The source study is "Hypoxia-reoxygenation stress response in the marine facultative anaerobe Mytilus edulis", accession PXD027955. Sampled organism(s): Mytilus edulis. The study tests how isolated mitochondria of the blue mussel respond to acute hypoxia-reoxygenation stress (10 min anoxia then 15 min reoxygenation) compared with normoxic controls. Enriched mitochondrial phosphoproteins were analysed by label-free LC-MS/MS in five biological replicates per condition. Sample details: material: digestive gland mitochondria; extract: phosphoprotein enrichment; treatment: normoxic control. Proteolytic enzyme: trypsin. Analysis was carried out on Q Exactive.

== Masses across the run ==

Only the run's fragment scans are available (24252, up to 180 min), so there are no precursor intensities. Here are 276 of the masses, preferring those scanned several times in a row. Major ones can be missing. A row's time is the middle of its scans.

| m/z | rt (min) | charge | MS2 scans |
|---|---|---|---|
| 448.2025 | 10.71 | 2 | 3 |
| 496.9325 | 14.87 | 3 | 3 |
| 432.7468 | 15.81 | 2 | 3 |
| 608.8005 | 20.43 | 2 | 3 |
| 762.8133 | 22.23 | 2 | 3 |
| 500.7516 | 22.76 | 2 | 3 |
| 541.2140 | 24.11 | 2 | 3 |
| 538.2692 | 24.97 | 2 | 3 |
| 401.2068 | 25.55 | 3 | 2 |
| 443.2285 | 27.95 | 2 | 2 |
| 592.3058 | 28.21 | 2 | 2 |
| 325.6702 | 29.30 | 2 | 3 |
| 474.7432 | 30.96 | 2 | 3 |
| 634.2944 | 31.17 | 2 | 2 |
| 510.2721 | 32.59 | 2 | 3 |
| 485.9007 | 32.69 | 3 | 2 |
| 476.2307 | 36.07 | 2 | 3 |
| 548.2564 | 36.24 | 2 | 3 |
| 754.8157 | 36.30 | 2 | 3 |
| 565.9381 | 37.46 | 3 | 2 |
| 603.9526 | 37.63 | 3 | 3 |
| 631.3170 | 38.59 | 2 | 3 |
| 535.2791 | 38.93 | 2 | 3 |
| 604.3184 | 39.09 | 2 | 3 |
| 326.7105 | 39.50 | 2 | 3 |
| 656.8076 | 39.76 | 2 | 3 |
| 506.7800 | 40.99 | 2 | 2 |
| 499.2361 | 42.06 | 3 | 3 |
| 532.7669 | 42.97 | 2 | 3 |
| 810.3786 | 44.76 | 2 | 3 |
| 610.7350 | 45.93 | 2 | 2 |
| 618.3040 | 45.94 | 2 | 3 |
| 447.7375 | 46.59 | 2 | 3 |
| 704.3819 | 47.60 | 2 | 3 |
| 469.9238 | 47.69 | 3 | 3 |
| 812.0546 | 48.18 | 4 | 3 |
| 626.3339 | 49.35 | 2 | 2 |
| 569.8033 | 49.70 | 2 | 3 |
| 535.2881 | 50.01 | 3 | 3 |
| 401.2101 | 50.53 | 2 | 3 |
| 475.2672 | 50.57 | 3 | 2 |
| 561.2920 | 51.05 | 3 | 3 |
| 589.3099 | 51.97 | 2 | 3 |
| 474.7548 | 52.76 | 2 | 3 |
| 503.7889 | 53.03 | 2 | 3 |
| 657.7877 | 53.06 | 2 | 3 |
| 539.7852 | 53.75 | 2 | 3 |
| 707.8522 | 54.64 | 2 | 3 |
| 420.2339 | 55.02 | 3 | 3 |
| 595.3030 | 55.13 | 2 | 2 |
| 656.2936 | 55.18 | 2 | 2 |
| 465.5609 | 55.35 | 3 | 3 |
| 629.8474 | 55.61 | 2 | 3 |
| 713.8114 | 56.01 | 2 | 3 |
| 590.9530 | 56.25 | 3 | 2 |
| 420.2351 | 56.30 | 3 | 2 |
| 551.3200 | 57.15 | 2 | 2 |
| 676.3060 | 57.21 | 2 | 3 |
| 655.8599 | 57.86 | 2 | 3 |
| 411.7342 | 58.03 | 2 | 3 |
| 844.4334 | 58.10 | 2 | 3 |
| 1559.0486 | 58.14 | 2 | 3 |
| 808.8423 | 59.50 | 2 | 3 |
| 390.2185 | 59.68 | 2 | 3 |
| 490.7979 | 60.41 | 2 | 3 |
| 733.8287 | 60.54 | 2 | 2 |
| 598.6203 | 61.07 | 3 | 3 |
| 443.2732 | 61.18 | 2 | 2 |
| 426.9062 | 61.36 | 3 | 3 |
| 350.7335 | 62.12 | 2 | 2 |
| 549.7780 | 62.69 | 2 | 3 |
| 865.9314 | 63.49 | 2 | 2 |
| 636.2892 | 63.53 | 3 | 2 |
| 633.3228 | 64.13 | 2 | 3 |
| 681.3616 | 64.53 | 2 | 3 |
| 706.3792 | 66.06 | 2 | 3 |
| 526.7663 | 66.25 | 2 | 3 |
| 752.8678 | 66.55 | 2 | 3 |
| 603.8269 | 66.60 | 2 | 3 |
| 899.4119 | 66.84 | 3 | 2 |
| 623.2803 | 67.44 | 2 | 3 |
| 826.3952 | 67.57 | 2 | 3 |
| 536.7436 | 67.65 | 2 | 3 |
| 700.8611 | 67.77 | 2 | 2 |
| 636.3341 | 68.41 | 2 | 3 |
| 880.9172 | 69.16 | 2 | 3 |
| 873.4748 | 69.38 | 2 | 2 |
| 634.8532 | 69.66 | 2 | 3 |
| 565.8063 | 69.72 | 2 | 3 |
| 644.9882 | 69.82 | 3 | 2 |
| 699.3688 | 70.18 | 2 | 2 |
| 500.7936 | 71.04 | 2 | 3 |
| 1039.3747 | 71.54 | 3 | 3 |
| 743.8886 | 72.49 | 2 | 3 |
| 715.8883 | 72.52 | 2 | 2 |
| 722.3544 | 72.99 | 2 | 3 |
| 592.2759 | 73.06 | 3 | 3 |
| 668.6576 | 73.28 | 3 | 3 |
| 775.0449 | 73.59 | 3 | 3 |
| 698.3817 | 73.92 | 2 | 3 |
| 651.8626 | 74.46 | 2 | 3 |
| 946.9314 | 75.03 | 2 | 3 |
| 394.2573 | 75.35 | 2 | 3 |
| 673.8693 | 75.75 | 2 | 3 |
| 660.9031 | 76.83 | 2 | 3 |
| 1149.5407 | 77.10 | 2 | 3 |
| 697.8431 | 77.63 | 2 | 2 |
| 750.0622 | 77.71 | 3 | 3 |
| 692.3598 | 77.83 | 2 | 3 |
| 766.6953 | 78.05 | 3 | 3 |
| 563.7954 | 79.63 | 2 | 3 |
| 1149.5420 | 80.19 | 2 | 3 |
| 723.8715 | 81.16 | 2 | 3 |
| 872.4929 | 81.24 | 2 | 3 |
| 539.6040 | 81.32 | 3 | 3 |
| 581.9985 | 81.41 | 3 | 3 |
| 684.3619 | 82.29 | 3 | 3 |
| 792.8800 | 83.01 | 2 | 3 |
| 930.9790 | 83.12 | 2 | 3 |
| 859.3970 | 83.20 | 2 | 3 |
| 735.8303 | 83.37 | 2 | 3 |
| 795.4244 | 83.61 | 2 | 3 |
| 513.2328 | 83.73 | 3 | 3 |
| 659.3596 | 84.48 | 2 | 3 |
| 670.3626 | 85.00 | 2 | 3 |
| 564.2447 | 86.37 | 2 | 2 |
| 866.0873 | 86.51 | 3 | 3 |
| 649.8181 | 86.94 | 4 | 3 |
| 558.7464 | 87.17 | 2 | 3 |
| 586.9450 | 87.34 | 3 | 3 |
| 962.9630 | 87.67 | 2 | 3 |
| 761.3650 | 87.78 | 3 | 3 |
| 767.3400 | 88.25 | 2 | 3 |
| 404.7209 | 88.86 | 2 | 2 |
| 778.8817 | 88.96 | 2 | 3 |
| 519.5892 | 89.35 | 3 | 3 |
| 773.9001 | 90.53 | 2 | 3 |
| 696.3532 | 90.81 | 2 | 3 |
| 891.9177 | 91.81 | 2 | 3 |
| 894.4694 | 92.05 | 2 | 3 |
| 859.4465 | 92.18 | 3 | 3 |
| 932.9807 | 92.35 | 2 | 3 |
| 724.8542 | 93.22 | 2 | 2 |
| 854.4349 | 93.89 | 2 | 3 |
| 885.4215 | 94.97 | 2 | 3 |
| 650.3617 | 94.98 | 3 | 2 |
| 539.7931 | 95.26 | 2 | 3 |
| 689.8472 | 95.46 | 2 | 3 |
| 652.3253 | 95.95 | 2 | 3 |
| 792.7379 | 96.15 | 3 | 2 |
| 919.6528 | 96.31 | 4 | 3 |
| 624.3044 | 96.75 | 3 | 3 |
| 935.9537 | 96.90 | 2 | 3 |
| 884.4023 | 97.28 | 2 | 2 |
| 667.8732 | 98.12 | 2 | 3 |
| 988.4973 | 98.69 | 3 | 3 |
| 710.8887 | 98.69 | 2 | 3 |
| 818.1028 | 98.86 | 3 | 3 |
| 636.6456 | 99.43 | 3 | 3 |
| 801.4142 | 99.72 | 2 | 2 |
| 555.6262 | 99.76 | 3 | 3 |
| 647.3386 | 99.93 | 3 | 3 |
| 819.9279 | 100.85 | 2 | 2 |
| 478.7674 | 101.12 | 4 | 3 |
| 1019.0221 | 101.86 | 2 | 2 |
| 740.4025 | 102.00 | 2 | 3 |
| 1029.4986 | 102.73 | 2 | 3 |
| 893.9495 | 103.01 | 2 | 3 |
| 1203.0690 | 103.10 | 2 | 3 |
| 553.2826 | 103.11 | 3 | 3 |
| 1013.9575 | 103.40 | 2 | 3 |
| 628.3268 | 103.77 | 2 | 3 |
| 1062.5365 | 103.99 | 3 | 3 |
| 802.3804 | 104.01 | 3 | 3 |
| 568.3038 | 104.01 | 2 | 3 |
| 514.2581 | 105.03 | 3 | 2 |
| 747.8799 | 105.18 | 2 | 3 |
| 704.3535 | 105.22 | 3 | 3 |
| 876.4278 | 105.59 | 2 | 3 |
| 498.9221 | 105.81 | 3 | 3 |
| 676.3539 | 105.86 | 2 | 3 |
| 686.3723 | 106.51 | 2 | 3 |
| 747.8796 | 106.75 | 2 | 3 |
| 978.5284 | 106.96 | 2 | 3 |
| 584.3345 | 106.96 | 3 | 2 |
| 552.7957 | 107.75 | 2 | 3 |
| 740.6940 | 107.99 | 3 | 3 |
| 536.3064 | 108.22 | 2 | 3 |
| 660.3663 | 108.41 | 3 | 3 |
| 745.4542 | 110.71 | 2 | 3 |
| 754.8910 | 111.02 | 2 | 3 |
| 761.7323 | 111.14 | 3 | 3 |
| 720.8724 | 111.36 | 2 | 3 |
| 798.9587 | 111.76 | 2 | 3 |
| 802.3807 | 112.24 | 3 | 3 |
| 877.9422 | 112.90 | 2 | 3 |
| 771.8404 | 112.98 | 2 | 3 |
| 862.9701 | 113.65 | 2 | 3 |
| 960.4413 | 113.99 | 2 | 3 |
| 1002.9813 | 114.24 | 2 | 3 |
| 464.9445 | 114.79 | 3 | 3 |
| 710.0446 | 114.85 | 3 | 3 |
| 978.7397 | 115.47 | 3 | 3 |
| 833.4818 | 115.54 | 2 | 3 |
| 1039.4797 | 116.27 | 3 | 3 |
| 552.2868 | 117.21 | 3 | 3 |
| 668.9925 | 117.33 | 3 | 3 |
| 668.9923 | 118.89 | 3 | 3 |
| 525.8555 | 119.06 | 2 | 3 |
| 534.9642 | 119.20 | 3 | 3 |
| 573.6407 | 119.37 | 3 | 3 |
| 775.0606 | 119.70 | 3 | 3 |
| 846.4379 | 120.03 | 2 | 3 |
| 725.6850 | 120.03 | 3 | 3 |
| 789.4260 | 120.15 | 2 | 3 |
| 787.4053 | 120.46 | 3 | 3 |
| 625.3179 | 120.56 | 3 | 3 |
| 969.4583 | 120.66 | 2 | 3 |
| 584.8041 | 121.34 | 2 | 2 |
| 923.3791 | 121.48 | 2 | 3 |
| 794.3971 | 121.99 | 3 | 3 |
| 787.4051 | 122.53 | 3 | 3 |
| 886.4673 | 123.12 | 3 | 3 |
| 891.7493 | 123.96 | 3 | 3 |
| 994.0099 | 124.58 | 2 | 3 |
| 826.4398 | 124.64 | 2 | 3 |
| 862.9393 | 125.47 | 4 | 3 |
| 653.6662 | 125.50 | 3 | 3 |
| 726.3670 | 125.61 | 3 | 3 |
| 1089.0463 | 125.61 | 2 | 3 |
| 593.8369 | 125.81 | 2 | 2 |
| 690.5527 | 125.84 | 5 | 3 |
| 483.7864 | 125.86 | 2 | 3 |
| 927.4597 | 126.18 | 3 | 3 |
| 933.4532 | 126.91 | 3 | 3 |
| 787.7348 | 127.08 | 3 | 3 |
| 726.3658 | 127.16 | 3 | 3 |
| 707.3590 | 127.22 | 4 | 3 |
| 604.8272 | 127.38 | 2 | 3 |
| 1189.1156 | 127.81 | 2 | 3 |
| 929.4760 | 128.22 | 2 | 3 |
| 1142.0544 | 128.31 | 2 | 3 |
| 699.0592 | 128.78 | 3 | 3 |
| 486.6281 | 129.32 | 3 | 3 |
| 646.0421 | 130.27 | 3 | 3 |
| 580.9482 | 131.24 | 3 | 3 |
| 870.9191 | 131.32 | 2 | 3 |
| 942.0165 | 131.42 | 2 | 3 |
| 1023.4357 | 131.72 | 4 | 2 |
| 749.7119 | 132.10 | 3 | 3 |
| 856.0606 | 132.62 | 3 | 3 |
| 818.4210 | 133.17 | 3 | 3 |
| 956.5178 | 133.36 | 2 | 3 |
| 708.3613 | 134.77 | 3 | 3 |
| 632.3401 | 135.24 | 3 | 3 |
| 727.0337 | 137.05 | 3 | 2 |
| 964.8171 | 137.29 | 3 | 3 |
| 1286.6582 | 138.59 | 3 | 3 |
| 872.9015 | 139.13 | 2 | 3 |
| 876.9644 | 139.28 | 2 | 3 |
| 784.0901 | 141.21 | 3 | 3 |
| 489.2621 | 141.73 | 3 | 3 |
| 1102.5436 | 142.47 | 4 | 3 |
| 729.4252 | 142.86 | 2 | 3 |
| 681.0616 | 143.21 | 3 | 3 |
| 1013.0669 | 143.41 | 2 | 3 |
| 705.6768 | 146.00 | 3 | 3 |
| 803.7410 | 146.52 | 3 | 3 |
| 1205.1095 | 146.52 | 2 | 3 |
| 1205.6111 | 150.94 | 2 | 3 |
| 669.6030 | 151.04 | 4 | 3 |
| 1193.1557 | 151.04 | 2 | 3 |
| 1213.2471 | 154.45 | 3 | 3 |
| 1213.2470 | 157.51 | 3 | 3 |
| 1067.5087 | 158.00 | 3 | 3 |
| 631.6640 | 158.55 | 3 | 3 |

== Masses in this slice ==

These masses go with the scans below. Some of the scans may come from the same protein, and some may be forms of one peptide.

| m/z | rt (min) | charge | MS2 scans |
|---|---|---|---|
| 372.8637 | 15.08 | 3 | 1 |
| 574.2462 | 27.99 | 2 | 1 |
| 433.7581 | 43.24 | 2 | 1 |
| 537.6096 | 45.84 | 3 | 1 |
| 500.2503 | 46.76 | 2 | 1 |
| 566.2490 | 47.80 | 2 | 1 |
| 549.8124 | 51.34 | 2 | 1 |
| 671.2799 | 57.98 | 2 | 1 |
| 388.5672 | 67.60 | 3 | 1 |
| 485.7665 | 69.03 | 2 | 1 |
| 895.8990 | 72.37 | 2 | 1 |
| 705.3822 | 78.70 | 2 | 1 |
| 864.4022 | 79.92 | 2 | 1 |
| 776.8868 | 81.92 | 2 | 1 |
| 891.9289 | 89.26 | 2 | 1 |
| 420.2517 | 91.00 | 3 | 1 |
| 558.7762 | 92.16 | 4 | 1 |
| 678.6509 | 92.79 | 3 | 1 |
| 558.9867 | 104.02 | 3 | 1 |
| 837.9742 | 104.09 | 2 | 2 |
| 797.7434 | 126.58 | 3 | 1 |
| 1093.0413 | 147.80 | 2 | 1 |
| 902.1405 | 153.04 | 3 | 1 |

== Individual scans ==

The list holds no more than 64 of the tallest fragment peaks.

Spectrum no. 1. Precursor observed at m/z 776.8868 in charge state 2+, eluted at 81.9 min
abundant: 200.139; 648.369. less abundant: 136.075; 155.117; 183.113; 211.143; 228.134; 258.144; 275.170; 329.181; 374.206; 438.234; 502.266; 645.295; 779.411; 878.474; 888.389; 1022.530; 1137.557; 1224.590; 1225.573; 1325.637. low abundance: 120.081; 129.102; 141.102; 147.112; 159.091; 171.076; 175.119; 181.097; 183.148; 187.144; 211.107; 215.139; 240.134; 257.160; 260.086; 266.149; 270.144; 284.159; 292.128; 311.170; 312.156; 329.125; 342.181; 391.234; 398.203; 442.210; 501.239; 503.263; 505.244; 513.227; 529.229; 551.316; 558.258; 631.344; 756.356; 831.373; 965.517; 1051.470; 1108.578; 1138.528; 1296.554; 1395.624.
Annotation: 147.112 is y1 +K | 275.170 is y2 +Q | 438.234 is y3 +Y | 551.316 is y4 +L | 648.369 is y5 +P | 779.411 is y6 +M | 878.474 is y7 +V | 965.517 is y8 +S | 1022.530 is y9 +G | 1137.557 is y10 +D | 1224.590 is y11 +S | 1325.637 is y12 +T | 228.134 is b2 +NL | 329.181 is b3 +T | 129.102 is y1-H2O | 257.160 is y2-H2O | 258.144 is y2-NH3 | 631.344 is y5-NH3 | 211.107 is b2-NH3 | 311.170 is b3-H2O | 312.156 is b3-NH3 | 398.203 is b4-H2O | 513.227 is b5-H2O | 756.356 is b8-H2O | 200.139 is a2 | 183.148 is int. PL-CO | 187.144 is int. LT-CO | 211.143 is int. PL | 215.139 is int. LT | 260.086 is int. SDG | 292.128 is int. YQ | 342.181 is int. MPL | 374.206 is int. PLY | 502.266 is int. PLYQ | 505.244 is int. MPLY | 136.075 is Y immonium
First choice: NLTSDGSVMPLYQK 99%
Protein: Protein HID1,Mitochondrial dicarboxylate carrier,Mitochondrial dicarboxylate transporter (MEDL_43904, A0A8S3TBQ1)

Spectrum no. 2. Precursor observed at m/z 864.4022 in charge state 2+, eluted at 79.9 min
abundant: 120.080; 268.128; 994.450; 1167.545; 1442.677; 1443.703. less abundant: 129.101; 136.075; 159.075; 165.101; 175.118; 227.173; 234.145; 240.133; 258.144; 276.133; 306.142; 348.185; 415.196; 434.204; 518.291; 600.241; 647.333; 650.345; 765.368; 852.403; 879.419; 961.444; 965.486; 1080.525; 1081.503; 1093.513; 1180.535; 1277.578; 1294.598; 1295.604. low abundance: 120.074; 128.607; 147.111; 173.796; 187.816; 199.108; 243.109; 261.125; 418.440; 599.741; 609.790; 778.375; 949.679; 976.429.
Annotation: 147.111 is y1 +K | 234.145 is y2 +S | 348.185 is y3 +N | 518.291 is y5 +GL | 647.333 is y6 +E | 778.375 is y7 +M | 879.419 is y8 +T | 994.450 is y9 +D | 1093.513 is y10 +V | 1180.535 is y11 +S | 1294.598 is y12 +N | 159.075 is b2 +TG | 306.142 is b3 +F | 434.204 is b4 +Q | 129.101 is y1-H2O | 976.429 is y9-H2O | 1277.578 is y12-NH3 | 243.109 is int. QN | 276.133 is int. FQ | 120.080 is F immonium | 1295.604 is y12 iso1
First choice: TGFQNSVDTMEGLNSK 99%
Protein: protein-tyrosine-phosphatase (MEDL_45482, A0A8S3TGL1)

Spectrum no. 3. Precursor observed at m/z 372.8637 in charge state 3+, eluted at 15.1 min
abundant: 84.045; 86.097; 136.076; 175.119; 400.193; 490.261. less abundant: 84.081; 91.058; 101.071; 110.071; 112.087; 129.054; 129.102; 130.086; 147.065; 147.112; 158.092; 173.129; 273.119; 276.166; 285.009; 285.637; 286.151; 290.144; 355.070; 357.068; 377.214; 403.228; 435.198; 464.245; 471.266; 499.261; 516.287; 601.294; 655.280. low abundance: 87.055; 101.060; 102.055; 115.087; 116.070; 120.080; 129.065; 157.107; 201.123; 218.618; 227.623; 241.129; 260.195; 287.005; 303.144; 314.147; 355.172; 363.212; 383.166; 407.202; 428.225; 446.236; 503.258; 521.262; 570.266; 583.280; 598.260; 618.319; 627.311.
Annotation: 175.119 is y1 +R | 290.144 is y2 +D | 403.228 is y3 +I | 490.261 is y4 +S | 618.319 is y5 +Q | 286.151 is b2 +RE | 400.193 is b3 +N | 499.261 is b4 +V | 157.107 is y1-H2O | 158.092 is y1-NH3 | 273.119 is y2-NH3 | 601.294 is y5-NH3 | 383.166 is b3-NH3 | 241.129 is b4-H2O²⁺ | 471.266 is a4 | 84.045 is E-H2O immonium | 86.097 is L/I immonium | 87.055 is N immonium | 101.071 is Q immonium | 102.055 is E immonium | 112.087 is R-NH3 immonium
First choice: RENVQSIDR 99%
Protein: TROVE2 (MEDL_36959, A0A8S3ST50)
Likely co-fragmented peptide: YRDYGSTTR/3 at m/z 373.51, with 276.166 is y2 | 377.214 is y3 | 435.198 is b3 | 464.245 is y4 | 598.260 is b4 | 655.280 is b5

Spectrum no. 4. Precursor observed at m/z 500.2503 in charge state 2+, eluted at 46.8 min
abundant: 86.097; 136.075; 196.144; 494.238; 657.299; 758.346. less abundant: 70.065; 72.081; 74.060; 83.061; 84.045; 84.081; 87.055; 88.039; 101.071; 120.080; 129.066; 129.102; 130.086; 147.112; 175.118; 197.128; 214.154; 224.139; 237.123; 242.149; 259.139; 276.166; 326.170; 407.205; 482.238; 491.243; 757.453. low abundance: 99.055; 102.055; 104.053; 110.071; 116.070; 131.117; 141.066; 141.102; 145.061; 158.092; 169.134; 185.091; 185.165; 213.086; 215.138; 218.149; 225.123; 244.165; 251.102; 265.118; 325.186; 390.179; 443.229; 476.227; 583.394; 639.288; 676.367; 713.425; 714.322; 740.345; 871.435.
Annotation: 175.118 is y1 +R | 276.166 is y2 +T | 407.205 is y3 +M | 494.238 is y4 +S | 657.299 is y5 +Y | 758.346 is y6 +T | 871.435 is y7 +L | 242.149 is b2 +QL | 158.092 is y1-NH3 | 259.139 is y2-NH3 | 390.179 is y3-NH3 | 476.227 is y4-H2O | 639.288 is y5-H2O | 224.139 is b2-H2O | 225.123 is b2-NH3 | 325.186 is b3-H2O | 326.170 is b3-NH3 | 101.071 is a1 | 214.154 is a2 | 491.243 is precursor-H2O²⁺ | 197.128 is int. LT-H2O | 215.138 is int. LT | 237.123 is int. TY-CO | 251.102 is int. YS | 265.118 is int. TY | 74.060 is T immonium | 84.045 is Q-NH3 immonium | 86.097 is L/I immonium | 104.053 is M immonium | 136.075 is Y immonium
First choice: QLTYSMTR 99%
Protein: Protein HID1,Mitochondrial dicarboxylate carrier,Mitochondrial dicarboxylate transporter (MEDL_43904, A0A8S3TBQ1)

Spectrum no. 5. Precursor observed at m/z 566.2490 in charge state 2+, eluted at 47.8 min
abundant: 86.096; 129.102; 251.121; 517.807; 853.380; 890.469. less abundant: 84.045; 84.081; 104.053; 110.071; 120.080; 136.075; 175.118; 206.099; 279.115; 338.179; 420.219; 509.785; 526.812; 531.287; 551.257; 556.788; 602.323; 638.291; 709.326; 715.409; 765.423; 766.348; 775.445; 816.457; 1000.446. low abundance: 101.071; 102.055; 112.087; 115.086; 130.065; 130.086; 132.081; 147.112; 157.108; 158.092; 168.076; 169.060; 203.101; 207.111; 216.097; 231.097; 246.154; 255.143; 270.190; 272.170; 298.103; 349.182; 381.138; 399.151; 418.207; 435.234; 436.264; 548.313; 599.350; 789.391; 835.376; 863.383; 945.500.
Annotation: 175.118 is y1 +R | 349.182 is y3 +SS | 420.219 is y4 +A | 551.257 is y5 +M | 638.291 is y6 +S | 709.326 is y7 +A | 766.348 is y8 +G | 853.380 is y9 +S | 1000.446 is y10 +F | 279.115 is b2 +MF | 157.108 is y1-H2O | 158.092 is y1-NH3 | 835.376 is y9-H2O | 251.121 is a2 | 216.097 is int. SGA | 104.053 is M immonium | 112.087 is R-NH3 immonium | 120.080 is F immonium
First choice: MFSGASMASSR 99%
Protein: Protein HID1,Mitochondrial dicarboxylate carrier,Mitochondrial dicarboxylate transporter (MEDL_43904, A0A8S3TBQ1)

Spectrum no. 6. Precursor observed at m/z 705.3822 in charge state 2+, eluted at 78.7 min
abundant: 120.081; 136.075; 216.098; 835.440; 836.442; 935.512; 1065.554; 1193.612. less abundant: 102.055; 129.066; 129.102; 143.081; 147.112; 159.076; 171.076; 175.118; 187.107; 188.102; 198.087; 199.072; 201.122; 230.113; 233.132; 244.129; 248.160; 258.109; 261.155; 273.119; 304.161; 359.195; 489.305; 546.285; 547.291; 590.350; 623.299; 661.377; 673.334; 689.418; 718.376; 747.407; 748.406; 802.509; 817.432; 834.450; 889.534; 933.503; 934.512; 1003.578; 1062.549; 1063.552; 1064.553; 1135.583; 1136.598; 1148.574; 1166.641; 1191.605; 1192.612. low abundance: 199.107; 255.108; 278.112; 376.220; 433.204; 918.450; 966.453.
Annotation: 147.112 is y1 +K | 248.160 is y2 +T | 376.220 is y3 +Q | 489.305 is y4 +L | 590.350 is y5 +T | 689.418 is y6 +V | 802.509 is y7 +L | 889.534 is y8 +S | 1003.578 is y9 +N | 1166.641 is y10 +Y | 244.129 is b3 +SGV | 129.102 is y1-H2O | 359.195 is y3-NH3 | 136.075 is Y immonium
First choice: SGVYNSLVTLQTK 99%
Protein: ABCB1 (MEDL_43355, A0A8S3TG91)

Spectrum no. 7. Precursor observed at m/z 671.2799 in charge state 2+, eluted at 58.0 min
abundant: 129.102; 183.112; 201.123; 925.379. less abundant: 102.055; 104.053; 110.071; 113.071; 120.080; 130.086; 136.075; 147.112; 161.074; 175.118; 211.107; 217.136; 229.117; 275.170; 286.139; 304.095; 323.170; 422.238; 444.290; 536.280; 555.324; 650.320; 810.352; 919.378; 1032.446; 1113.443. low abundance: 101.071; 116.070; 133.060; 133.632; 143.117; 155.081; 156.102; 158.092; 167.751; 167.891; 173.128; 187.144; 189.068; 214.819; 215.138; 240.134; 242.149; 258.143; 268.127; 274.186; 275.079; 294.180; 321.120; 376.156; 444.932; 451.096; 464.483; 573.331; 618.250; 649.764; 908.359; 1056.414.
Annotation: 147.112 is y1 +K | 275.170 is y3 +GA | 422.238 is y4 +F | 536.280 is y5 +N | 650.320 is y6 +N | 810.352 is y7 +C[Carbamidomethyl] | 925.379 is y8 +D | 1056.414 is y9 +M | 1113.443 is y10 +G | 229.117 is b2 +EV | 286.139 is b3 +G | 129.102 is y1-H2O | 130.086 is y1-NH3 | 908.359 is y8-NH3 | 211.107 is b2-H2O | 268.127 is b3-H2O | 102.055 is a1 | 201.123 is a2 | 258.143 is a3 | 161.074 is int. GM-CO | 189.068 is int. GM | 275.079 is int. C[Carbamidomethyl]N | 304.095 is int. GMD | 104.053 is M immonium | 120.080 is F immonium
First choice: EVGMDC[Carbamidomethyl]NNFGAK 99%
Protein: hydroxyacid-oxoacid transhydrogenase (MEDL_51402, A0A8S3U136)

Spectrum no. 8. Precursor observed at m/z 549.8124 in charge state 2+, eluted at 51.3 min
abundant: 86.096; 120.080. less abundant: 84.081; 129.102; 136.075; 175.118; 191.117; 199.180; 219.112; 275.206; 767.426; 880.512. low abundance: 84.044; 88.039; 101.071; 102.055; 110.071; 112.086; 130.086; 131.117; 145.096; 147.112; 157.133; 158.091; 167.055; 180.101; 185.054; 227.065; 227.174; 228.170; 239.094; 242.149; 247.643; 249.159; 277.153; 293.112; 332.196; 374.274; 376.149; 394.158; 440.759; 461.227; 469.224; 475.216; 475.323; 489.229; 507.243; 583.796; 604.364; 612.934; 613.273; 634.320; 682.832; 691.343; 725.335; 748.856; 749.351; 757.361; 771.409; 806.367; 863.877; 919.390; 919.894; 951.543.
Annotation: 147.112 is y1 +K | 275.206 is y2 +K | 374.274 is y3 +V | 475.323 is y4 +T | 604.364 is y5 +E | 767.426 is y6 +Y | 880.512 is y7 +I | 440.759 is y7²⁺ | 951.543 is y8 +A | 219.112 is b2 +FA | 332.196 is b3 +I | 129.102 is y1-H2O | 130.086 is y1-NH3 | 191.117 is a2 | 228.170 is int. VK | 249.159 is int. IY-CO | 277.153 is int. IY | 293.112 is int. YE | 376.149 is int. YET-H2O | 394.158 is int. YET | 507.243 is int. IYET | 84.044 is E-H2O immonium | 84.081 is K-NH3 immonium | 86.096 is L/I immonium | 102.055 is E immonium | 120.080 is F immonium | 136.075 is Y immonium
First choice: FAIYETVKK 99%
Protein: Protein HID1,Mitochondrial dicarboxylate carrier,Mitochondrial dicarboxylate transporter (MEDL_43904, A0A8S3TBQ1)

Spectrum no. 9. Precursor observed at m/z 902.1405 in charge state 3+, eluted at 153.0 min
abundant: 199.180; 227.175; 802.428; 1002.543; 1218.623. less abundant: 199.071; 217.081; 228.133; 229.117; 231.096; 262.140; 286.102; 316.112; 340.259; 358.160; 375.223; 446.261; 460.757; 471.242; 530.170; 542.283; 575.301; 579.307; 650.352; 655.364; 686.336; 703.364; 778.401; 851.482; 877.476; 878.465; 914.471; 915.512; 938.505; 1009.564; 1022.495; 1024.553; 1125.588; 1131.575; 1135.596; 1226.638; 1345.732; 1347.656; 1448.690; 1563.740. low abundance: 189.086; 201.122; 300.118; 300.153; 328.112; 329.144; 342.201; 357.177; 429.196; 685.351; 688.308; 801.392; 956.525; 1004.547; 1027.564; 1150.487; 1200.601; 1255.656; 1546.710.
Annotation: 262.140 is y2 +DK | 375.223 is y3 +L | 446.261 is y4 +A | 575.301 is y5 +E | 703.364 is y6 +Q | 802.428 is y7 +V | 915.512 is y8 +I | 1002.543 is y9 +S | 1131.575 is y10 +E | 1218.623 is y11 +S | 1347.656 is y12 +E | 1448.690 is y13 +T | 1563.740 is y14 +D | 227.175 is b2 +IL | 340.259 is b3 +L | 956.525 is b9 | 1027.564 is b10 +A | 1255.656 is b12 +LD | 685.351 is y6-H2O | 686.336 is y6-NH3 | 1200.601 is y11-H2O | 1546.710 is y14-NH3 | 851.482 is b8-H2O | 938.505 is b9-H2O | 1009.564 is b10-H2O | 199.180 is a2 | 189.086 is int. TS | 199.071 is int. DT-H2O | 201.122 is int. SI | 217.081 is int. DT | 228.133 is int. VQ | 229.117 is int. LD | 231.096 is int. TE | 300.153 is int. ALD | 316.112 is int. DEA | 329.144 is int. QEA | 342.201 is int. LLD | 357.177 is int. VQE | 358.160 is int. LDE | 429.196 is int. LDEA | 471.242 is int. LLDE
First choice: ILLLDEATSALDTESESIVQEALDK at M+1 90%
Protein: ABCB1 (MEDL_43355, A0A8S3TG91)

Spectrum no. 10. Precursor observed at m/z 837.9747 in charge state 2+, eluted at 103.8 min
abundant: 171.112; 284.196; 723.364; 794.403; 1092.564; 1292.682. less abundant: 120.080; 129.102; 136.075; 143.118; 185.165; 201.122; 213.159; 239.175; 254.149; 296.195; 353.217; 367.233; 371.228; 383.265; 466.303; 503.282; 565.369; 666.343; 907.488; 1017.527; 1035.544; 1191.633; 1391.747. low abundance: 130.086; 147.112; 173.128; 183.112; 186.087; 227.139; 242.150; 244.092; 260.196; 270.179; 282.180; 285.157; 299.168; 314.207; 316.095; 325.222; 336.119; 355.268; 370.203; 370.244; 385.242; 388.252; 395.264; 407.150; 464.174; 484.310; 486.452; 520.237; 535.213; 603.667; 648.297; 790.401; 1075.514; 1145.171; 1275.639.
Annotation: 147.112 is y1 +K | 260.196 is y2 +I | 388.252 is y3 +Q | 503.282 is y4 +D | 666.343 is y5 +Y | 723.364 is y6 +G | 794.403 is y7 +A | 907.488 is y8 +L | 1035.544 is y9 +Q | 1092.564 is y10 +G | 1191.633 is y11 +V | 1292.682 is y12 +T | 1391.747 is y13 +V | 171.112 is b2 +AV | 284.196 is b3 +L | 383.265 is b4 +V | 484.310 is b5 +T | 129.102 is y1-H2O | 130.086 is y1-NH3 | 370.244 is y3-H2O | 371.228 is y3-NH3 | 1017.527 is y9-H2O | 466.303 is b5-H2O | 565.369 is b6-H2O | 143.118 is a2 | 355.268 is a4 | 173.128 is int. VT-CO | 183.112 is int. VT-H2O | 185.165 is int. VL-CO | 186.087 is int. GQ | 201.122 is int. VT | 213.159 is int. VL | 242.150 is int. QL | 244.092 is int. DQ | 285.157 is int. VGQ | 296.195 is int. LVT-H2O | 299.168 is int. GQL | 314.207 is int. LVT | 336.119 is int. GYD | 464.174 is int. GYDQ | 520.237 is int. YDQI | 136.075 is Y immonium
First choice: AVLVTVGQLAGYDQIK 99%
Protein: Protein HID1,Mitochondrial dicarboxylate carrier,Mitochondrial dicarboxylate transporter (MEDL_43904, A0A8S3TBQ1)

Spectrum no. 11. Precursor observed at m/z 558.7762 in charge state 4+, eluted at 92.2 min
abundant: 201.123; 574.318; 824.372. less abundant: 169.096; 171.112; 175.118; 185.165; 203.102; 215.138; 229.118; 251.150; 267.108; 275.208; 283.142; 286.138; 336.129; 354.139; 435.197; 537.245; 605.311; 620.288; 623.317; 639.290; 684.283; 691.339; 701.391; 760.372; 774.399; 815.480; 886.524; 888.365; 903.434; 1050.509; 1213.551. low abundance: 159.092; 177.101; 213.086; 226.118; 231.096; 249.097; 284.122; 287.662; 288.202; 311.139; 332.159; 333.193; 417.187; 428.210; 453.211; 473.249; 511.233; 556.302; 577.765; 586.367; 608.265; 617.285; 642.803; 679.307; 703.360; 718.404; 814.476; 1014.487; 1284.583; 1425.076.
Annotation: 275.208 is y2 +KK | 574.318 is y5 +PSD | 287.662 is y5²⁺ | 703.360 is y6 +E | 774.399 is y7 +A | 903.434 is y8 +E | 1050.509 is y9 +F | 1213.551 is y10 +Y | 642.803 is y11²⁺ +A | 691.339 is y12²⁺ +P | 267.108 is b2 +EH | 354.139 is b3 +S | 453.211 is b4 +V | 623.317 is b6 +IG | 556.302 is y5-H2O | 249.097 is b2-H2O | 336.129 is b3-H2O | 435.197 is b4-H2O | 605.311 is b6-H2O | 284.122 is int. DPA | 286.138 is int. GLD | 332.159 is int. PAY | 428.210 is int. PSDK | 679.307 is int. PAYFEA
First choice: EHSVIGLDPAYFEAEPSDKK 99%
Protein: ABCA3 (MEDL_52833, A0A8S3U9D4)

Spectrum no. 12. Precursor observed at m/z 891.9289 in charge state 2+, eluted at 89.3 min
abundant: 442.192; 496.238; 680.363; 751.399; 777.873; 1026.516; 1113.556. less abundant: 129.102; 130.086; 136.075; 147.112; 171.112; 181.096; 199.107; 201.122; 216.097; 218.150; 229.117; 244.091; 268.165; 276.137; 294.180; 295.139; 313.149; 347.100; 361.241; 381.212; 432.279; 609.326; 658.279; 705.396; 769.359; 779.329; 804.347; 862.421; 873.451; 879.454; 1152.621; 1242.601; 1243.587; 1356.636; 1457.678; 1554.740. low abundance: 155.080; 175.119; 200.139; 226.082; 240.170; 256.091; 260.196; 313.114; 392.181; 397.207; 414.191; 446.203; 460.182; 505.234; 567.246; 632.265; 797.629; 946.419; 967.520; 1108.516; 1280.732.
Annotation: 147.112 is y1 +K | 218.150 is y2 +A | 381.212 is y3 +Y | 496.238 is y4 +D | 609.326 is y5 +I | 680.363 is y6 +A | 751.399 is y7 +A | 879.454 is y8 +Q | 1026.516 is y9 +F | 1113.556 is y10 +S | 1242.601 is y11 +E | 1356.636 is y12 +N | 1457.678 is y13 +T | 1554.740 is y14 +P | 777.873 is y14²⁺ | 229.117 is b2 +VE | 129.102 is y1-H2O | 130.086 is y1-NH3 | 200.139 is y2-H2O | 862.421 is y8-NH3 | 769.359 is y14-NH3²⁺ | 201.122 is a2 | 171.112 is int. PT-CO | 181.096 is int. PT-H2O | 199.107 is int. PT | 216.097 is int. TN | 226.082 is int. NE-H2O | 244.091 is int. NE | 295.139 is int. PTN-H2O | 313.149 is int. PTN | 392.181 is int. IDY | 442.192 is int. EPTN | 136.075 is Y immonium
First choice: VEPTNESFQAAIDYAK 99%
Protein: hydroxyacid-oxoacid transhydrogenase (MEDL_51402, A0A8S3U136)

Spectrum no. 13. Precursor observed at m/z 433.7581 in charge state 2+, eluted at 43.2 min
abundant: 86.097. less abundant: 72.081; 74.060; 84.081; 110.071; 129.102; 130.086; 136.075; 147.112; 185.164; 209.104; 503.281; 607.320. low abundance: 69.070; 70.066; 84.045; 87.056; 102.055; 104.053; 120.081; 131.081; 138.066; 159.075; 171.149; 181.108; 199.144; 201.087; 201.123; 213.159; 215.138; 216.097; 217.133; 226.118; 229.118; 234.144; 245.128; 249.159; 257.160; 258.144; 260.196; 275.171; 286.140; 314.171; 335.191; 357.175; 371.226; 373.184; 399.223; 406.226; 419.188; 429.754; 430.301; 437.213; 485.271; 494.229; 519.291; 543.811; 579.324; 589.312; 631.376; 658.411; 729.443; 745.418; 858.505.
Annotation: 147.112 is y1 +K | 260.196 is y2 +I | 430.301 is y4 +GL | 658.411 is y6 +ID | 729.443 is y7 +A | 209.104 is b2 +HA | 437.213 is b4 +ID | 607.320 is b6 +GL | 129.102 is y1-H2O | 130.086 is y1-NH3 | 589.312 is b6-H2O | 181.108 is a2 | 579.324 is a6 | 201.123 is int. ID-CO | 229.118 is int. ID | 286.140 is int. IDG | 357.175 is int. AIDG | 399.223 is int. IDGL | 84.081 is K-NH3 immonium | 86.097 is L/I immonium | 110.071 is H immonium
First choice: HAIDGLIK 99%
Protein: Protein HID1,Mitochondrial dicarboxylate carrier,Mitochondrial dicarboxylate transporter (MEDL_43904, A0A8S3TBQ1)

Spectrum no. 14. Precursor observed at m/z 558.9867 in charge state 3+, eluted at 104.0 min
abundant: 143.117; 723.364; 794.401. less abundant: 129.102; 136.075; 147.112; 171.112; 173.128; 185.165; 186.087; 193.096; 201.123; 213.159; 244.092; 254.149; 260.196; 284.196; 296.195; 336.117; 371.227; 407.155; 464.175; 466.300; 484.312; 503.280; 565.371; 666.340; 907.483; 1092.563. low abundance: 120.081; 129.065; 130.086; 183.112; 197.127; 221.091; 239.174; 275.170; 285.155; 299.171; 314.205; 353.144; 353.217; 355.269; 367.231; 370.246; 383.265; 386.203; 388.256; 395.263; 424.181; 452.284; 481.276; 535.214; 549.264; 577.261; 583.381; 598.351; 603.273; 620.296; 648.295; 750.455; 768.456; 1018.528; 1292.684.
Same neutral mass as scan 10, at another charge and at about the same time. The peaks in common include scan 10's y3, y4, y5, y6, y7, y8, y10 and y12.
Annotation: 147.112 is y1 +K | 260.196 is y2 +I | 388.256 is y3 +Q | 503.280 is y4 +D | 666.340 is y5 +Y | 723.364 is y6 +G | 794.401 is y7 +A | 907.483 is y8 +L | 1092.563 is y10 +GQ | 1292.684 is y12 +TV | 171.112 is b2 +AV | 284.196 is b3 +L | 383.265 is b4 +V | 484.312 is b5 +T | 583.381 is b6 +V | 768.456 is b8 +GQ | 129.102 is y1-H2O | 130.086 is y1-NH3 | 370.246 is y3-H2O | 371.227 is y3-NH3 | 466.300 is b5-H2O | 565.371 is b6-H2O | 750.455 is b8-H2O | 143.117 is a2 | 355.269 is a4 | 129.065 is int. AG | 173.128 is int. VT-CO | 183.112 is int. VT-H2O | 185.165 is int. VL-CO | 186.087 is int. GQ | 193.096 is int. GY-CO | 201.123 is int. VT | 213.159 is int. VL | 221.091 is int. GY | 244.092 is int. DQ | 285.155 is int. VGQ | 296.195 is int. LVT-H2O | 299.171 is int. GQL | 314.205 is int. LVT | 336.117 is int. GYD | 386.203 is int. TVGQ | 407.155 is int. YDQ | 464.175 is int. GYDQ | 136.075 is Y immonium
First choice: AVLVTVGQLAGYDQIK 99%
Protein: Protein HID1,Mitochondrial dicarboxylate carrier,Mitochondrial dicarboxylate transporter (MEDL_43904, A0A8S3TBQ1)

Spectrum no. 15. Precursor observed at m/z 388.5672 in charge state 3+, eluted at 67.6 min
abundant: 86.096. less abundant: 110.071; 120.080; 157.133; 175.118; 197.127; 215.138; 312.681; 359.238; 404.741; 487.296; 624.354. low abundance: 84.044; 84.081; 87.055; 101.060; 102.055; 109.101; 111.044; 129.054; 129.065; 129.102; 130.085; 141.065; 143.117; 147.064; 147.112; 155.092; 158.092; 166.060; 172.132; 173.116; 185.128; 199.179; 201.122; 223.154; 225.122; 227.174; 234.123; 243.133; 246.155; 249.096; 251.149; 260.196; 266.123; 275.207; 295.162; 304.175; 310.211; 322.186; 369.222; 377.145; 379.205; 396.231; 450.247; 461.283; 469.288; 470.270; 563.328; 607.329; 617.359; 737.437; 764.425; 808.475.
Annotation: 175.118 is y1 +R | 246.155 is y2 +A | 359.238 is y3 +L | 487.296 is y4 +Q | 624.354 is y5 +H | 312.681 is y5²⁺ | 737.437 is y6 +I | 369.222 is y6²⁺ | 808.475 is y7 +A | 404.741 is y7²⁺ | 461.283 is y8²⁺ +I | 243.133 is b2 +EL | 158.092 is y1-NH3 | 469.288 is y4-H2O | 470.270 is y4-NH3 | 607.329 is y5-NH3 | 396.231 is y7-NH3²⁺ | 225.122 is b2-H2O | 102.055 is a1 | 215.138 is a2 | 157.133 is int. IA-CO | 185.128 is int. IA | 199.179 is int. LI-CO | 223.154 is int. IH-CO | 227.174 is int. LI | 251.149 is int. IH | 266.123 is int. HQ | 322.186 is int. AIH | 379.205 is int. IHQ | 84.044 is E-H2O immonium | 86.096 is L/I immonium | 110.071 is H immonium
First choice: ELIAIHQLAR 99%
Protein: TROVE2 (MEDL_36959, A0A8S3ST50)

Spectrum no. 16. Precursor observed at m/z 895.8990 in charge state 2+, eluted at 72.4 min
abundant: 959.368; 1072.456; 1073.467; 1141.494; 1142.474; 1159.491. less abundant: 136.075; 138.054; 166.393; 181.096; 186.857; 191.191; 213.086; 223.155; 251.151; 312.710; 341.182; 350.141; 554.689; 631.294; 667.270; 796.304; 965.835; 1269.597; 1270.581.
Annotation: 631.294 is y7 | 251.151 is b2 +LH | 667.270 is b6 | 796.304 is b7 +E | 959.368 is b8 +Y | 1072.456 is b9 +L | 1159.491 is b10 +S | 1141.494 is b10-H2O | 223.155 is a2 | 341.182 is int. PTAA | 136.075 is Y immonium | 1073.467 is b9 iso1
First choice: LHADDDEYLSPTAASNA at M+1 90%
Protein: Innexin (inx, A0A8S3RSZ5)

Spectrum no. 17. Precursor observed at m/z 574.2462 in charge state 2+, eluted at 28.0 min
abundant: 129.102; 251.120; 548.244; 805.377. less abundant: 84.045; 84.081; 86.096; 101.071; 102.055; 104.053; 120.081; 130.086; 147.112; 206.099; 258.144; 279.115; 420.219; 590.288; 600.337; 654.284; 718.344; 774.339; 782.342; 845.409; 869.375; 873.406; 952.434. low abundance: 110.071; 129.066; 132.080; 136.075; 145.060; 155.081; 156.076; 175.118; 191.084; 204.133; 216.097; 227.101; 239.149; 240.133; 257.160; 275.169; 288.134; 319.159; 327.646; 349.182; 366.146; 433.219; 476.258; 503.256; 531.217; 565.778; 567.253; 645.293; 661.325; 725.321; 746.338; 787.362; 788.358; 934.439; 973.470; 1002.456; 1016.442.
Relative to scan 5, the neutral mass is about 15.99 Da heavier. The peaks in common include that scan's b2, y1, y3 and y4. Shifted by that mass: scan 5's y5 to 567.253, y6 to 654.284, y7 to 725.321, y8 to 782.342, y9 to 869.375.
Annotation: 175.118 is y1 +R | 349.182 is y3 +SS | 420.219 is y4 +A | 567.253 is y5 +M[Oxidation] | 654.284 is y6 +S | 327.646 is y6²⁺ | 725.321 is y7 +A | 782.342 is y8 +G | 869.375 is y9 +S | 1016.442 is y10 +F | 279.115 is b2 +MF | 366.146 is b3 +S | 503.256 is y5-CH4SO | 590.288 is y6-CH4SO | 661.325 is y7-CH4SO | 718.344 is y8-CH4SO | 805.377 is y9-CH4SO | 251.120 is a2 | 216.097 is int. SGA | 104.053 is M immonium | 120.081 is F immonium
First choice: MFSGASM[Oxidation]ASSR 99%
Protein: Protein HID1,Mitochondrial dicarboxylate carrier,Mitochondrial dicarboxylate transporter (MEDL_43904, A0A8S3TBQ1)

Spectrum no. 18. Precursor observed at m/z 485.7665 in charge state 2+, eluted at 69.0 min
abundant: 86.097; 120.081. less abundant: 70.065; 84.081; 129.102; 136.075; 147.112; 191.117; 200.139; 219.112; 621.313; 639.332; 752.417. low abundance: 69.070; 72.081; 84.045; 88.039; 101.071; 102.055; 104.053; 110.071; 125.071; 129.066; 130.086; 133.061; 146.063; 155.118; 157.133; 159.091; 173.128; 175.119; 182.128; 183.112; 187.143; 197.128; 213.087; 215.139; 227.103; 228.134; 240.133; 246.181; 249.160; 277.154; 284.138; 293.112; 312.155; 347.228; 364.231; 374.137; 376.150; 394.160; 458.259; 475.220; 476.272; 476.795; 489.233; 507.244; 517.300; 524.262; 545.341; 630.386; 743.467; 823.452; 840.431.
Relative to scan 8, this peptide measures about 128.09 Da lighter. Recurring here: that scan's b2 and y1. Shifted by that mass: that scan's y3 to 246.181 (y2 here), y4 to 347.228 (y3 here), y5 to 476.272 (y4 here), y6 to 639.332 (y5 here), y7 to 752.417 (y6 here).
Annotation: 147.112 is y1 +K | 246.181 is y2 +V | 347.228 is y3 +T | 476.272 is y4 +E | 639.332 is y5 +Y | 752.417 is y6 +I | 823.452 is y7 +A | 219.112 is b2 +FA | 129.102 is y1-H2O | 130.086 is y1-NH3 | 458.259 is y4-H2O | 191.117 is a2 | 249.160 is int. IY-CO | 277.154 is int. IY | 293.112 is int. YE | 376.150 is int. YET-H2O | 394.160 is int. YET | 507.244 is int. IYET | 72.081 is V immonium | 84.045 is E-H2O immonium | 84.081 is K-NH3 immonium | 86.097 is L/I immonium | 102.055 is E immonium | 120.081 is F immonium | 136.075 is Y immonium
First choice: FAIYETVK 99%
Protein: Protein HID1,Mitochondrial dicarboxylate carrier,Mitochondrial dicarboxylate transporter (MEDL_43904, A0A8S3TBQ1)

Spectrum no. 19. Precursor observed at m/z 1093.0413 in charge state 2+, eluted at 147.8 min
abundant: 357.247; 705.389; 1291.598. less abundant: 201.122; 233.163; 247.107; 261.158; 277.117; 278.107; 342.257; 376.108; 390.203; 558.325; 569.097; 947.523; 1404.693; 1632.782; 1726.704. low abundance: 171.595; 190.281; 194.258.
Annotation: 357.247 is y3 +PLK | 558.325 is y5 +SN | 705.389 is y6 +F | 947.523 is y8 +EI | 1291.598 is y11 +NDD | 1404.693 is y12 +L | 1632.782 is y14 +DL | 261.158 is b2 +LF | 390.203 is b3 +E | 233.163 is a2 | 277.117 is int. FE
First choice: LFEYDLLNDDEIFSNPLK 99%
Protein: Acyl-coenzyme A oxidase (MEDL_16056, A0A8S3R3Q8)

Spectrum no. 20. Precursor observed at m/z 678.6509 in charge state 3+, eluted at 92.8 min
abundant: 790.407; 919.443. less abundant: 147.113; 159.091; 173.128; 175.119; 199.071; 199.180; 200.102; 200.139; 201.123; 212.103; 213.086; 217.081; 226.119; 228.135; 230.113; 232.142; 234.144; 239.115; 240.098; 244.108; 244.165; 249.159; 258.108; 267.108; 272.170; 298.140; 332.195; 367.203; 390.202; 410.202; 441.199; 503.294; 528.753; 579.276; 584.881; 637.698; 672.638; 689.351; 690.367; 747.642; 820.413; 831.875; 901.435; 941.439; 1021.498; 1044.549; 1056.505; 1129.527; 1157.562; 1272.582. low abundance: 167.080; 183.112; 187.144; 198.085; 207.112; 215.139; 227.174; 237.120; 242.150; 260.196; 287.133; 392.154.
Annotation: 175.119 is y1 +R | 390.202 is y3 +NT | 503.294 is y4 +L | 689.351 is y6 +GE | 790.407 is y7 +T | 919.443 is y8 +E | 1056.505 is y9 +H | 528.753 is y9²⁺ | 1157.562 is y10 +T | 579.276 is y10²⁺ | 1272.582 is y11 +D | 831.875 is y14²⁺ +GWF | 258.108 is b2 +QE | 901.435 is y8-H2O | 240.098 is b2-H2O | 410.202 is b4-H2O | 230.113 is a2 | 672.638 is precursor-NH3³⁺ | 199.071 is int. DT-H2O | 200.139 is int. LN-CO | 217.081 is int. DT | 228.135 is int. LN | 239.115 is int. TH | 244.108 is int. GW | 267.108 is int. HE | 159.091 is W immonium
First choice: QEIGWFDTHETGELNTR at M+1 99%
Protein: ABCB1 (MEDL_43355, A0A8S3TG91)

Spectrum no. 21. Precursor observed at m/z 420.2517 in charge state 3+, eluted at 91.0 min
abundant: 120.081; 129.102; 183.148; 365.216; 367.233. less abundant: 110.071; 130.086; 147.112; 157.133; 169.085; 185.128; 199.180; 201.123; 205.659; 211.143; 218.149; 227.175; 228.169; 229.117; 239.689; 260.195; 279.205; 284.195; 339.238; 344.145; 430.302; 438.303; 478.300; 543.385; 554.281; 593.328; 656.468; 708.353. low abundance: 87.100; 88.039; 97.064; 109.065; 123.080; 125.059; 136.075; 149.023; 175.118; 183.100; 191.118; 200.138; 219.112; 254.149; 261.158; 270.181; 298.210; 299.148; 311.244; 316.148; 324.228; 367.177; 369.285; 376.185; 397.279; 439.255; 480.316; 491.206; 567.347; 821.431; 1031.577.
Annotation: 147.112 is y1 +K | 218.149 is y2 +A | 365.216 is y3 +F | 478.300 is y4 +I | 593.328 is y5 +D | 708.353 is y6 +D | 821.431 is y7 +I | 1031.577 is y9 +PI | 228.169 is b2 +VK | 438.303 is b4 +PI | 129.102 is y1-H2O | 130.086 is y1-NH3 | 200.138 is y2-H2O | 201.123 is y2-NH3 | 211.143 is b2-NH3 | 439.255 is b8-NH3²⁺ | 324.228 is int. PII | 339.238 is int. KPI | 344.145 is int. IDD | 376.185 is int. DIF | 554.281 is int. PIIDD | 88.039 is D immonium | 120.081 is F immonium
First choice: VKPIIDDIFAK 99%
Protein: TCTEX1D2 (MEDL_66302, A0A8S3VBT0)

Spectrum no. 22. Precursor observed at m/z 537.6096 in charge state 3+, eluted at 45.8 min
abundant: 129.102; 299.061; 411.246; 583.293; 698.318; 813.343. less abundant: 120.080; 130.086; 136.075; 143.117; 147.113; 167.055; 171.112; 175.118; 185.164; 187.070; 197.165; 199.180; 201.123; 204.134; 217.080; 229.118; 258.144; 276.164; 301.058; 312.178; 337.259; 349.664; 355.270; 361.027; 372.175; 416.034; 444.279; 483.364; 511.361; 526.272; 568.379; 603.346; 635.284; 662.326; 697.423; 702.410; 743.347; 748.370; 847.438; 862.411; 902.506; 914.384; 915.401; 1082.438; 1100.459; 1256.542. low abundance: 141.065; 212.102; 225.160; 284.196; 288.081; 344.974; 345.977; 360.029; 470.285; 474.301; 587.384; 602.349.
Annotation: 175.118 is y1 +R | 312.178 is y2 +H | 411.246 is y3 +V | 526.272 is y4 +D | 583.293 is y5 +G | 698.318 is y6 +D | 349.664 is y6²⁺ | 813.343 is y7 +D | 914.384 is y8 +T | 1100.459 is y10 +GE | 1256.542 is y12 +GV | 355.270 is b3 +KLL | 511.361 is b5 +GV | 568.379 is b6 +G | 697.423 is b7 +E | 1082.438 is y10-H2O | 225.160 is b2-NH3 | 337.259 is b3-H2O | 483.364 is a5 | 284.196 is int. LLG | 288.081 is int. DDG
First choice: KLLGVGETDDGDVHR 99%
Protein: Tumor protein p53-inducible protein 11 (MEDL_13101, A0A8S3QZE8)

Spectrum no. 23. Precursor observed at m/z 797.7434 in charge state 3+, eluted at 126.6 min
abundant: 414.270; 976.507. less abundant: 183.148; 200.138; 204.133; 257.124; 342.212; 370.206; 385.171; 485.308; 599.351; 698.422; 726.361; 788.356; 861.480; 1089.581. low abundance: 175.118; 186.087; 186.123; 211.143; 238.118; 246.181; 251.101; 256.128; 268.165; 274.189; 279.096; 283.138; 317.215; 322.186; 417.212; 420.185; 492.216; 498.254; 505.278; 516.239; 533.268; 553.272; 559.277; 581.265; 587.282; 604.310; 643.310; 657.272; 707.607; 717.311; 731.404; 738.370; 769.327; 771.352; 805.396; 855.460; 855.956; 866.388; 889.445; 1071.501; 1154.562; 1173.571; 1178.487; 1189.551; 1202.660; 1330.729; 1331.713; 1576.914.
Annotation: 204.133 is y2 +GK | 317.215 is y3 +I | 414.270 is y4 +P | 485.308 is y5 +A | 599.351 is y6 +N | 698.422 is y7 +V | 861.480 is y8 +Y | 976.507 is y9 +D | 1089.581 is y10 +L | 1202.660 is y11 +L | 1331.713 is y12 +E | 257.124 is b3 +AAN | 370.206 is b4 +L | 533.268 is b5 +Y | 604.310 is b6 +A | 805.396 is b8 +SN | 1189.551 is b12 | 186.123 is y2-H2O | 516.239 is b5-NH3 | 587.282 is b6-NH3 | 788.356 is b8-NH3 | 342.212 is a4 | 505.278 is a5 | 183.148 is int. PI-CO | 186.087 is int. AN | 211.143 is int. PI | 238.118 is int. PSA-H2O | 251.101 is int. DY-CO | 256.128 is int. PSA | 268.165 is int. PIG | 279.096 is int. DY | 283.138 is int. NAP | 385.171 is int. PSAE | 498.254 is int. PSAEL
First choice: AANLYASNPSAELLDYVNAPIGK 99%
Protein: hydroxyacid-oxoacid transhydrogenase (MEDL_51402, A0A8S3U136)

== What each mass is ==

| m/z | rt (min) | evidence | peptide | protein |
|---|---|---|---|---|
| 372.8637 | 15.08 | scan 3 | RENVQSIDR | TROVE2 (A0A8S3ST50) |
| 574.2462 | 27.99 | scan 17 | MFSGASM[Oxidation]ASSR | Protein HID1,Mitochondrial dicarboxylate carrier,Mitochondrial dicarboxylate transporter (A0A8S3TBQ1) |
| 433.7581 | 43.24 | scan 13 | HAIDGLIK | Protein HID1,Mitochondrial dicarboxylate carrier,Mitochondrial dicarboxylate transporter (A0A8S3TBQ1) |
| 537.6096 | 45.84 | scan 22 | KLLGVGETDDGDVHR | Tumor protein p53-inducible protein 11 (A0A8S3QZE8) |
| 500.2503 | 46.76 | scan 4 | QLTYSMTR | Protein HID1,Mitochondrial dicarboxylate carrier,Mitochondrial dicarboxylate transporter (A0A8S3TBQ1) |
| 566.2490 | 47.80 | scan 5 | MFSGASMASSR | Protein HID1,Mitochondrial dicarboxylate carrier,Mitochondrial dicarboxylate transporter (A0A8S3TBQ1) |
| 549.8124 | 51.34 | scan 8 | FAIYETVKK | Protein HID1,Mitochondrial dicarboxylate carrier,Mitochondrial dicarboxylate transporter (A0A8S3TBQ1) |
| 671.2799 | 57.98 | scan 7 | EVGMDC[Carbamidomethyl]NNFGAK | hydroxyacid-oxoacid transhydrogenase (A0A8S3U136) |
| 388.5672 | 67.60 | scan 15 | ELIAIHQLAR | TROVE2 (A0A8S3ST50) |
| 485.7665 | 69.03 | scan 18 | FAIYETVK | Protein HID1,Mitochondrial dicarboxylate carrier,Mitochondrial dicarboxylate transporter (A0A8S3TBQ1) |
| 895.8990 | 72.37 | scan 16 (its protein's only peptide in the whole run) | LHADDDEYLSPTAASNA at M+1 | inx (rests on one peptide) |
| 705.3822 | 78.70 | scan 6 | SGVYNSLVTLQTK | ABCB1 (A0A8S3TG91) |
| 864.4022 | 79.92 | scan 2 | TGFQNSVDTMEGLNSK | protein-tyrosine-phosphatase (A0A8S3TGL1) |
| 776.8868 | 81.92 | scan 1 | NLTSDGSVMPLYQK | Protein HID1,Mitochondrial dicarboxylate carrier,Mitochondrial dicarboxylate transporter (A0A8S3TBQ1) |
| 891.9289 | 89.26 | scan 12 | VEPTNESFQAAIDYAK | hydroxyacid-oxoacid transhydrogenase (A0A8S3U136) |
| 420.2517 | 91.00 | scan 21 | VKPIIDDIFAK | TCTEX1D2 (A0A8S3VBT0) |
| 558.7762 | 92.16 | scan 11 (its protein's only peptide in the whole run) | EHSVIGLDPAYFEAEPSDKK | ABCA3 (A0A8S3U9D4) (rests on one peptide) |
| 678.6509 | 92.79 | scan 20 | QEIGWFDTHETGELNTR at M+1 | ABCB1 (A0A8S3TG91) |
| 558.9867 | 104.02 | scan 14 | AVLVTVGQLAGYDQIK | Protein HID1,Mitochondrial dicarboxylate carrier,Mitochondrial dicarboxylate transporter (A0A8S3TBQ1) |
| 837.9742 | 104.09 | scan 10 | AVLVTVGQLAGYDQIK | Protein HID1,Mitochondrial dicarboxylate carrier,Mitochondrial dicarboxylate transporter (A0A8S3TBQ1) |
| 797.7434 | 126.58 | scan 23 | AANLYASNPSAELLDYVNAPIGK | hydroxyacid-oxoacid transhydrogenase (A0A8S3U136) |
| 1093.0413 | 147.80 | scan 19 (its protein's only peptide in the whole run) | LFEYDLLNDDEIFSNPLK | Acyl-coenzyme A oxidase (A0A8S3R3Q8) (rests on one peptide) |
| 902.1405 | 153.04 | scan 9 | ILLLDEATSALDTESESIVQEALDK at M+1 | ABCB1 (A0A8S3TG91) |

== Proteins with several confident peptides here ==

- Scans 1, 4, 5, 8, 10, 13, 14, 17 and 18: 7 peptides of Protein HID1,Mitochondrial dicarboxylate carrier,Mitochondrial dicarboxylate transporter (MEDL_43904, A0A8S3TBQ1). These scans cover residues 73-103, 144-151 and 161-187 of its 1084 residues.
- Scans 3 and 15: 2 peptides of TROVE2 (MEDL_36959, A0A8S3ST50). These scans cover residues 63-71 and 255-264 of its 553 residues.
- Scans 6, 9 and 20: 3 peptides of ABCB1 (MEDL_43355, A0A8S3TG91). These scans cover residues 236-252, 631-655 and 699-711 of its 1361 residues.
- Scans 7, 12 and 23: 3 peptides of hydroxyacid-oxoacid transhydrogenase (MEDL_51402, A0A8S3U136). These scans cover residues 50-61, 99-114 and 135-157 of its 478 residues.